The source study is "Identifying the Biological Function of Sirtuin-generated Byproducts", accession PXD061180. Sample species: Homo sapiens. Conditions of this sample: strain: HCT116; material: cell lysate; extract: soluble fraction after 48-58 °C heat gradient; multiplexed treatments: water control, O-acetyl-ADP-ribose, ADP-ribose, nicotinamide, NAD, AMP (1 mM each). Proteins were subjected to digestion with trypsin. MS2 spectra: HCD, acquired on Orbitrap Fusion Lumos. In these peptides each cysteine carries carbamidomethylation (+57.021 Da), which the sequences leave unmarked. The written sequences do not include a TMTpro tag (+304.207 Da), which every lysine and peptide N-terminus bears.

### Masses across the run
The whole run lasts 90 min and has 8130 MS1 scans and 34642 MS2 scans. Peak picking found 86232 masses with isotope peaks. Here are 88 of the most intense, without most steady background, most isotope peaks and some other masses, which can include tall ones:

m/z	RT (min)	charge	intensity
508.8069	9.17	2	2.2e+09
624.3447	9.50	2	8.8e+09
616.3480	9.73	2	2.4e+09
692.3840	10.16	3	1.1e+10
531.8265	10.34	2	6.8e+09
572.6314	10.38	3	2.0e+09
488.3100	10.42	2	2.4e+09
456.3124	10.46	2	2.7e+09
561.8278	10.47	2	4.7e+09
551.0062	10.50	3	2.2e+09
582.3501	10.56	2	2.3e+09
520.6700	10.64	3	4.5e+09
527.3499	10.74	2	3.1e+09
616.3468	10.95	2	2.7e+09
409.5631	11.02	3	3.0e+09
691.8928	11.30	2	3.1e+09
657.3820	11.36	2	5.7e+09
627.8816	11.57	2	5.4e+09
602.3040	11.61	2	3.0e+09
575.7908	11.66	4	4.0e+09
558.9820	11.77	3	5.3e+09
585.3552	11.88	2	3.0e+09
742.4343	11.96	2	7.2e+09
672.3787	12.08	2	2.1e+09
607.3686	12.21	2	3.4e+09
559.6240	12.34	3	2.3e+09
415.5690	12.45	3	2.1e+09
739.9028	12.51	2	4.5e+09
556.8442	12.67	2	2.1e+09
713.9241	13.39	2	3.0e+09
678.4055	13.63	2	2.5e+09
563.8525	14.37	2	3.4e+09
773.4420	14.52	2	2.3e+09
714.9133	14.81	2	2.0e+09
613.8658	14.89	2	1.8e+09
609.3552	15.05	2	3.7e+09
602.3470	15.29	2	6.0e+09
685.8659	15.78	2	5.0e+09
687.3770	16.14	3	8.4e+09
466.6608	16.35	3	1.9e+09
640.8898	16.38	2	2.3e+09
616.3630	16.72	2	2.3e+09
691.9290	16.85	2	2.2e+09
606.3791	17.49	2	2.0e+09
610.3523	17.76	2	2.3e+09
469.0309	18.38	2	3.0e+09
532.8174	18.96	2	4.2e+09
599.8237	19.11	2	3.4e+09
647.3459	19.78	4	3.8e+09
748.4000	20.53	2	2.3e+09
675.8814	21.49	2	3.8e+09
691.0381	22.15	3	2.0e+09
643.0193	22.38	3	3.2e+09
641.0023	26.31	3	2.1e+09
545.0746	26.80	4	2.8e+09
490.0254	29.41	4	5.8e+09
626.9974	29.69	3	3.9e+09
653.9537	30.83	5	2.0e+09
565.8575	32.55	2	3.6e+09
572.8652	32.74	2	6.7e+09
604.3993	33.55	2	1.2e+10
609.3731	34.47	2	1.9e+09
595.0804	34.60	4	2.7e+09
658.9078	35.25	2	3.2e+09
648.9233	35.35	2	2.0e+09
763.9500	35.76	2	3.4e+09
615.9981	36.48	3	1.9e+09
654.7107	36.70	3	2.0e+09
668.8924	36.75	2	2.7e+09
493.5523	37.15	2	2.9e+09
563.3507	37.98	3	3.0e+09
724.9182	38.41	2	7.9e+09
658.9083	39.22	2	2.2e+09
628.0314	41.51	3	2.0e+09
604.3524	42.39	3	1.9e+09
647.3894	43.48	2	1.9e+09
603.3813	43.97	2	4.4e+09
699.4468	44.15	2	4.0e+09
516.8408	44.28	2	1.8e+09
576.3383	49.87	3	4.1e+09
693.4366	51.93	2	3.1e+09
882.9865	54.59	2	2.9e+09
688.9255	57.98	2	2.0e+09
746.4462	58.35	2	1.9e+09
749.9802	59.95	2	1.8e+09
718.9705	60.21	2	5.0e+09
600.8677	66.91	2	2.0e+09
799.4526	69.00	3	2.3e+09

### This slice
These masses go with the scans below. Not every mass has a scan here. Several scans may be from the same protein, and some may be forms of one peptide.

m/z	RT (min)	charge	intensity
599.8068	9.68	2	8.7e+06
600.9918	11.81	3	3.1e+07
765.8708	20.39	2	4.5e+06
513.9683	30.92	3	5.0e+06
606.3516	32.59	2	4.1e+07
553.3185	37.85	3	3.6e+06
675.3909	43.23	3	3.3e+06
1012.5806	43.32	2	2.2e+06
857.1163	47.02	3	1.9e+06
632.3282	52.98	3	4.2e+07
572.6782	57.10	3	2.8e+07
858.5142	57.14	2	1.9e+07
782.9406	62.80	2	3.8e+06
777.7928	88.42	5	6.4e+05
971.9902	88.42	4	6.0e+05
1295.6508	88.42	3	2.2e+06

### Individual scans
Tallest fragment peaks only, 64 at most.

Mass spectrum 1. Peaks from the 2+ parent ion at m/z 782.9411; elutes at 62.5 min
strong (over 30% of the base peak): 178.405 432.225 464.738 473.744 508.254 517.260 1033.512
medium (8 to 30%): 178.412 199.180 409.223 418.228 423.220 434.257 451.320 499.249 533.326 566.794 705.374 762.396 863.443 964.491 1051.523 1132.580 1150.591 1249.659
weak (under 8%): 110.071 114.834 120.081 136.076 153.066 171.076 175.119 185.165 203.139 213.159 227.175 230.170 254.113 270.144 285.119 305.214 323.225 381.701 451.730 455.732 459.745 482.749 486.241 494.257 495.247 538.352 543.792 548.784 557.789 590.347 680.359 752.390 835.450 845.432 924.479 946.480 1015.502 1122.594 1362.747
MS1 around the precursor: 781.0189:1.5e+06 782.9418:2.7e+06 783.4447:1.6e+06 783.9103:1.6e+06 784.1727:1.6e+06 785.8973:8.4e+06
Peptide matches: {"EVGDGTTSVVIIA": 0.99}
Peak labels: y2 203.139; b1 434.257; b2 533.326; b3 590.347; b4 705.374; b5 762.396; b6 863.443; b7 964.491; b8 1051.523; b9 1150.591; b10 1249.659; b11 1362.747; b6-H2O 845.432; b7-H2O 946.480; b8-H2O 1033.512; b9-H2O 1132.580; a6 835.450; a9 1122.594; tag ion 305.214

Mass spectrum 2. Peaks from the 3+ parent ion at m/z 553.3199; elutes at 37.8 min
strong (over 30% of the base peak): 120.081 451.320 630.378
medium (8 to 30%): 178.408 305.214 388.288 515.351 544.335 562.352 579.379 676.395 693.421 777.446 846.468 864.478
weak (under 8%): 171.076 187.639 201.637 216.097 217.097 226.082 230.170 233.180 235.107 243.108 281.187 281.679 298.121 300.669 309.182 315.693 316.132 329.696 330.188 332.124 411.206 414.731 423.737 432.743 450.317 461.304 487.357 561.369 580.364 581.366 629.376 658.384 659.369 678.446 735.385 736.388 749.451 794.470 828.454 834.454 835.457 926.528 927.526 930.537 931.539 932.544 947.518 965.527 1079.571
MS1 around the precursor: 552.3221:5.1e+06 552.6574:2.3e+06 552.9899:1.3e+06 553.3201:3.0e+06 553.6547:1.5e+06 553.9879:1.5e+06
Peptide matches: {"PLDFSTNQK": 0.99}
Peak labels: y1 451.320; y2 579.379; y3 693.421; y4 794.470; b2 515.351; b3 630.378; b4 777.446; b5 864.478; b6 965.527; b7 1079.571; y2-H2O 561.369; y2-NH3 562.352; y2-NH3(2+) 281.679; y3-NH3 676.395; y5-NH3(2+) 432.743; b5-H2O 846.468; b6-H2O 947.518; a2 487.357; a4 749.451; TN internal 216.097; FS-H2O internal 217.097; FS internal 235.107; NQ internal 243.108; immonium F 120.081; tag ion 305.214

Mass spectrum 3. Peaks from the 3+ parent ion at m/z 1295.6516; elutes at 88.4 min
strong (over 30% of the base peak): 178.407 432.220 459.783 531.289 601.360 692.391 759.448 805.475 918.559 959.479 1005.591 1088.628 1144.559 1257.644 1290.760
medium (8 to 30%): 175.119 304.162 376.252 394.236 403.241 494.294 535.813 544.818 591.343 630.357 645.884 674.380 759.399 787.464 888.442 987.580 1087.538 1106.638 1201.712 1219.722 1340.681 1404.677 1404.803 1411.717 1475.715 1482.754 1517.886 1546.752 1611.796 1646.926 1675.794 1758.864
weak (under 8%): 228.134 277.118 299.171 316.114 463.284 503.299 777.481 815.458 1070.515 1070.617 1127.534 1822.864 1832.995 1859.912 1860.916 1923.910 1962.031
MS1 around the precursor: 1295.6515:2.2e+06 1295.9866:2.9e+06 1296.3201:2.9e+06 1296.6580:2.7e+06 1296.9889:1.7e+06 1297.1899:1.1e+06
Peptide matches: {"ASGATILSTLANLEGEETFEAAM[Oxidation]LGQAEEVVQER": 0.99}
Peak labels: y1 175.119; y2 304.162; y3 432.220; y4 531.289; y5 630.357; y6 759.399; y7 888.442; y8 959.479; y9 1087.538; y10 1144.559; y11 1257.644; y12 1404.677; y13 1475.715; y14 1546.752; y15 1675.794; y16 1822.864; y17 1923.910; b1 376.252; b2 463.284; b4 591.343; b5 692.391; b6 805.475; b7 918.559; b8 1005.591; b9 1106.638; b10 1219.722; b11 1290.760; b12 1404.803; b13 1517.886; b14 1646.926; b16 1832.995; b17 1962.031; y9-NH3 1070.515; y10-NH3 1127.534; y12-CH4SO 1340.681; y13-CH4SO 1411.717; y14-CH4SO 1482.754; y15-CH4SO 1611.796; y16-CH4SO 1758.864; y17-CH4SO 1859.912; b5-H2O 674.380; b6-H2O 787.464; b8-H2O 987.580; b9-H2O 1088.628; b10-H2O 1201.712; a6 777.481; NL internal 228.134; FE internal 277.118; LAN internal 299.171; EGE internal 316.114; y17-CH4SO isotope 1860.916

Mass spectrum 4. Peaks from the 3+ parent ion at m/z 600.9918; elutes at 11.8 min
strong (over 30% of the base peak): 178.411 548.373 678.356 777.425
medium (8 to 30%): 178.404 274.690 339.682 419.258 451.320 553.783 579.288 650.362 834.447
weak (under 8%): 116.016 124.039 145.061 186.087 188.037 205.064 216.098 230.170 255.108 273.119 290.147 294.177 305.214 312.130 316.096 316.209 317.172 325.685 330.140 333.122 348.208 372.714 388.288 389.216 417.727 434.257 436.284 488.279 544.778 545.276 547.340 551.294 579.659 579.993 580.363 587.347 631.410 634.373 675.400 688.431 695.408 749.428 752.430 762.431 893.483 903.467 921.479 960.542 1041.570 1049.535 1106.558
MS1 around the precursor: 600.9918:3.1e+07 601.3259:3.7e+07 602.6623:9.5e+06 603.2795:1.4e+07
Peptide matches: {"NCVVGSQGM[Oxidation]PK": 0.99}
Peak labels: y1 451.320; y2 548.373; y2(2+) 274.690; y3 695.408; y3(2+) 348.208; y4 752.430; b1 419.258; b2 579.288; b3 678.356; b4 777.425; b5 834.447; b6 921.479; b7 1049.535; b8 1106.558; y3-CH4SO 631.410; y3-CH4SO(2+) 316.209; y4-CH4SO 688.431; y7-CH4SO 960.542; b6-H2O 903.467; a2 551.294; a3 650.362; a4 749.428; a6 893.483; precursor-CH4SO(3+) 579.659; GS internal 145.061; QG internal 186.087; GM[Oxidation] internal 205.064; SQ internal 216.098; GSQ-H2O internal 255.108; GSQ internal 273.119; GSQG internal 330.140; QGM[Oxidation] internal 333.122; tag ion 305.214; precursor-CH4SO(3+) isotope 579.993

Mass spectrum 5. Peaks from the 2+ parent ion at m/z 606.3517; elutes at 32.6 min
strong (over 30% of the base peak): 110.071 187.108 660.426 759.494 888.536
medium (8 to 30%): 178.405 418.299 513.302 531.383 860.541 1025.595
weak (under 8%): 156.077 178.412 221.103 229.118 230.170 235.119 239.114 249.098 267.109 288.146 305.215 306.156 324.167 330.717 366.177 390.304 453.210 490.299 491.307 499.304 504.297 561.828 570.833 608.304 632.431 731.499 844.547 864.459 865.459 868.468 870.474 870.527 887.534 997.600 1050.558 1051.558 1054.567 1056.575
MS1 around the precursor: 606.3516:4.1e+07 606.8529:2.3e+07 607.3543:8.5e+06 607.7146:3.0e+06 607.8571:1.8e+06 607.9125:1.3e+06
Peptide matches: {"LLEVEHPA": 0.99}
Peak labels: y2 187.108; y3 324.167; y4 453.210; b1 418.299; b2 531.383; b3 660.426; b4 759.494; b5 888.536; b6 1025.595; b6(2+) 513.302; b7(2+) 561.828; y3-H2O 306.156; b5-H2O 870.527; b6-H2O(2+) 504.297; a1 390.304; a3 632.431; a4 731.499; a5 860.541; a6 997.600; EV internal 229.118; HP internal 235.119; EH-CO internal 239.114; EH-H2O internal 249.098; EH internal 267.109; VEH internal 366.177; immonium H 110.071; tag ion 305.215

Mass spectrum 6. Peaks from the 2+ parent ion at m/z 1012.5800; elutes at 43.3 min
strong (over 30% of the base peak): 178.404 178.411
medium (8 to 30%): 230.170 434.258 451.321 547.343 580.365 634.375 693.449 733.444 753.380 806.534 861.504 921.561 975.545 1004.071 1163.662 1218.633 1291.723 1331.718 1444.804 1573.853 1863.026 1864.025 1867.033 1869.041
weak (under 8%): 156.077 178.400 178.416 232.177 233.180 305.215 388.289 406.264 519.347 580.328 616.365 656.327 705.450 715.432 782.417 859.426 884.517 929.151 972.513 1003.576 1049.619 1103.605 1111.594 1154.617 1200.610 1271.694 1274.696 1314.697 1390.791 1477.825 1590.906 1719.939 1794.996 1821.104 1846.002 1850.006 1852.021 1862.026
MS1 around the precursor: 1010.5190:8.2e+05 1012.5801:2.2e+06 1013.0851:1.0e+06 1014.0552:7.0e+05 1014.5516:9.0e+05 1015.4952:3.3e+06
Peptide matches: {"ELSVQNQDLIEK": 0.99}
Peak labels: y1 451.321; y2 580.365; y3 693.449; y4 806.534; y5 921.561; y6 1049.619; y7 1163.662; y8 1291.723; y9 1390.791; y10 1477.825; y11 1590.906; b1 434.258; b2 547.343; b3 634.375; b4 733.444; b5 861.504; b6 975.545; b7 1103.605; b8 1218.633; b9 1331.718; b10 1444.804; b11 1573.853; y8-NH3 1274.696; b3-H2O 616.365; b4-H2O 715.432; b9-NH3 1314.697; a1 406.264; a2 519.347; a4 705.450; precursor-H2O(2+) 1003.576; precursor-NH3(2+) 1004.071; tag ion 305.215

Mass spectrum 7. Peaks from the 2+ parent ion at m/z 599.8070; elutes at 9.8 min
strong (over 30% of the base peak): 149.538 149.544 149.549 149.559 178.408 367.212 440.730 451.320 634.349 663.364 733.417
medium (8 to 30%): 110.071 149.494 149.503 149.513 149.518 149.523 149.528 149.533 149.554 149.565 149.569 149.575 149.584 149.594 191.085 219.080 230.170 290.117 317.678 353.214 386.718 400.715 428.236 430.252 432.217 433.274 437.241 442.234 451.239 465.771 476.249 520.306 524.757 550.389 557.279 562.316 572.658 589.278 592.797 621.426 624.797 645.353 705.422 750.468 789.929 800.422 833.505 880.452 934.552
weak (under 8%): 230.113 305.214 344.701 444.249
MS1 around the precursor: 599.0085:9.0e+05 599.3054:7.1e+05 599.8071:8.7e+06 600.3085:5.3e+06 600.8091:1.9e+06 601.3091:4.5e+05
Peptide matches: {"SQNVM[Oxidation]AAAS": 0.55}
Peak labels: b2 520.306; b3 634.349; b4 733.417; b5 880.452; y3-H2O 230.113; a4 705.422; tag ion 305.214

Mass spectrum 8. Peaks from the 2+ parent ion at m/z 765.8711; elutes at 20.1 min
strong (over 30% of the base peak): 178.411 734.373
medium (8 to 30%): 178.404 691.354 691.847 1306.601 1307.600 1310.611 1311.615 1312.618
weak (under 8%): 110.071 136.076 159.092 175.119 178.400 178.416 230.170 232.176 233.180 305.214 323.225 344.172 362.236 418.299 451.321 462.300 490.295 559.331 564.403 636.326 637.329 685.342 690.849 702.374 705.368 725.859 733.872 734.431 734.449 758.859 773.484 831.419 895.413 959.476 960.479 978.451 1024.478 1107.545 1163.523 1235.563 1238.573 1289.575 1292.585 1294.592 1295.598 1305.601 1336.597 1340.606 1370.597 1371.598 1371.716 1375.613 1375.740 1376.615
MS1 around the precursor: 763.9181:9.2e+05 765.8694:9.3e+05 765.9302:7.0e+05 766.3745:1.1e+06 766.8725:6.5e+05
Peptide matches: {"GQM[Oxidation]EEQFWR": 0.90}
Peak labels: y1 175.119; y4 636.326; b1 362.236; b2 490.295; b3 637.329; b5 895.413; y2-NH3 344.172; b4-CH4SO 702.374; b5-CH4SO 831.419; b6-CH4SO 959.476; a2 462.300; precursor-CH4SO(2+) 733.872; immonium W 159.092; tag ion 305.214; b6-CH4SO isotope 960.479

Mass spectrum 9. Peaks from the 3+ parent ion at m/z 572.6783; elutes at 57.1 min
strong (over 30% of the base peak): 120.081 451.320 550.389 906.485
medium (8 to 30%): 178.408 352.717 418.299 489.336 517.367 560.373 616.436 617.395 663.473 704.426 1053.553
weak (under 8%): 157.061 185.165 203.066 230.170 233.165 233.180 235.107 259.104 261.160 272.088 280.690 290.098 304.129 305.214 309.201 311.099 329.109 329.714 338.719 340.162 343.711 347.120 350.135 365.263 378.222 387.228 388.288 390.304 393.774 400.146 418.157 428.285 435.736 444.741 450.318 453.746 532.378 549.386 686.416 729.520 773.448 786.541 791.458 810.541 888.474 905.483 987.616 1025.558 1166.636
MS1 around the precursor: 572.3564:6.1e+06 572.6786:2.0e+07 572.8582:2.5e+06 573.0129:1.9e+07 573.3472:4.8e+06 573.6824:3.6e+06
Peptide matches: {"IAAGSSDFLVK": 0.99}
Peak labels: y1 451.320; y2 550.389; y3 663.473; y4 810.541; b1 418.299; b2 489.336; b3 560.373; b4 617.395; b5 704.426; b6 791.458; b7 906.485; b8 1053.553; b9 1166.636; b5-H2O 686.416; b6-H2O 773.448; b7-H2O 888.474; a1 390.304; a3 532.378; a8 1025.558; SD internal 203.066; FL-CO internal 233.165; FL internal 261.160; SSD-H2O internal 272.088; SSD internal 290.098; GSSD internal 347.120; SDF internal 350.135; immonium F 120.081; tag ion 305.214

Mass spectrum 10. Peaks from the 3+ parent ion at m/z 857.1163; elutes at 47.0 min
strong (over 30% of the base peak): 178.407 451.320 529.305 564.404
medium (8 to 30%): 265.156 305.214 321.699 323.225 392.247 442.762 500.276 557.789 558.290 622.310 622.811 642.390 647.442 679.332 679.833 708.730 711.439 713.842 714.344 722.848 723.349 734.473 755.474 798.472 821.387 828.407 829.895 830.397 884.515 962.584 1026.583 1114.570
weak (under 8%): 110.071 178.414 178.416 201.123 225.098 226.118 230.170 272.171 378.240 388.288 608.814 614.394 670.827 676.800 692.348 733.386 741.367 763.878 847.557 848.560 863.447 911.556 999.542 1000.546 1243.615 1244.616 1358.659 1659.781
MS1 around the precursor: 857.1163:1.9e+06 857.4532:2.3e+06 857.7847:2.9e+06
Peptide matches: {"SHILEDDENSVDISM[Oxidation]LK": 0.99}
Peak labels: y1 451.320; y2 564.404; y3 711.439; y4 798.472; y5 911.556; y6 1026.583; b1 392.247; b2 529.305; b2(2+) 265.156; b3 642.390; b3(2+) 321.699; b4 755.474; b4(2+) 378.240; b5 884.515; b5(2+) 442.762; b6 999.542; b6(2+) 500.276; b7 1114.570; b7(2+) 557.789; b8 1243.615; b8(2+) 622.310; b9(2+) 679.332; b10(2+) 722.848; b12(2+) 829.895; y3-CH4SO 647.442; y4-CH4SO 734.473; y5-CH4SO 847.557; y6-CH4SO 962.584; b10-H2O(2+) 713.842; b12-NH3(2+) 821.387; a3 614.394; IS internal 201.123; immonium H 110.071; tag ion 305.214; b7(2+) isotope 558.290; b8(2+) isotope 622.811; b10-H2O(2+) isotope 714.344; y5-CH4SO isotope 848.560; b6 isotope 1000.546; b8 isotope 1244.616

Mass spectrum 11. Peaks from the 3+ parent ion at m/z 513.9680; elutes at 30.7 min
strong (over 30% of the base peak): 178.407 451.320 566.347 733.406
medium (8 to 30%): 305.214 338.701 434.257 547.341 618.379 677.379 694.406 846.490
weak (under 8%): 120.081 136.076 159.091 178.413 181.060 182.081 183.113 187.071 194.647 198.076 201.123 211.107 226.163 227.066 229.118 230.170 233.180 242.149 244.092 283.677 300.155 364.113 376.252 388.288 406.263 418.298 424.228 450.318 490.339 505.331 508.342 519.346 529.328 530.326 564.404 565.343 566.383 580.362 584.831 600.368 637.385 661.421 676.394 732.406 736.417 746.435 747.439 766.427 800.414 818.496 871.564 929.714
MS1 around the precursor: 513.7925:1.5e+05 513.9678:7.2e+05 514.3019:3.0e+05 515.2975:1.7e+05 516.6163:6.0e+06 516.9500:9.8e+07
Peptide matches: {"ELADLQDK": 0.99}
Peak labels: y1 451.320; y1(2+) 226.163; y2 566.347; y2(2+) 283.677; y3 694.406; b1 434.257; b2 547.341; b3 618.379; b4 733.406; b5 846.490; y3-H2O 676.394; y3-NH3 677.379; y3-H2O(2+) 338.701; b2-H2O 529.328; b3-H2O 600.368; a1 406.263; a2 519.346; a5 818.496; AD internal 187.071; DL-CO internal 201.123; DL internal 229.118; LQ internal 242.149; QD internal 244.092; LAD internal 300.155; tag ion 305.214

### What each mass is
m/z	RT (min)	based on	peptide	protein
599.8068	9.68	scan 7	SQNVM[Oxidation]AAAS (uncertain)	TCP1, if the peptide is right
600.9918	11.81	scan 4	NCVVGSQGM[Oxidation]PK	TCP1
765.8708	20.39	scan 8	GQM[Oxidation]EEQFWR	WDHD1
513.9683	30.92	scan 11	ELADLQDK	TCP1
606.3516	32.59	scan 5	LLEVEHPA	TCP1
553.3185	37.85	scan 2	PLDFSTNQK	WDHD1
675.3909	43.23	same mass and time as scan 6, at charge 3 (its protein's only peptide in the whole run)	ELSVQNQDLIEK	CEP85 (rests on one peptide)
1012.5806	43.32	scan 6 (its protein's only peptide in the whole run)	ELSVQNQDLIEK	CEP85 (rests on one peptide)
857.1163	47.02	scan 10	SHILEDDENSVDISM[Oxidation]LK	WDHD1
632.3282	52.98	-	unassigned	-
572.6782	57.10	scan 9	IAAGSSDFLVK	WDHD1
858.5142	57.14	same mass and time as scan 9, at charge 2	IAAGSSDFLVK	WDHD1
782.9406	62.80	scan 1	EVGDGTTSVVIIA	TCP1
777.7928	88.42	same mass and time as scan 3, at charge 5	ASGATILSTLANLEGEETFEAAM[Oxidation]LGQAEEVVQER	TCP1
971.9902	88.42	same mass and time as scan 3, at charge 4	ASGATILSTLANLEGEETFEAAM[Oxidation]LGQAEEVVQER	TCP1
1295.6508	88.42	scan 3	ASGATILSTLANLEGEETFEAAM[Oxidation]LGQAEEVVQER	TCP1

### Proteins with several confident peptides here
- Scans 1, 3, 4, 5 and 11: 5 peptides of T-complex protein 1 subunit alpha (TCP1, P17987). These scans cover residues 64-71, 77-97, 217-227 and 322-355 of its 556 residues. Scan 7 may belong here too.
- Scans 2, 8, 9 and 10: 4 peptides of WD repeat and HMG-box DNA-binding protein 1 (WDHD1, O75717). These scans cover residues 109-119, 374-390, 723-731 and 1112-1120 of its 1129 residues.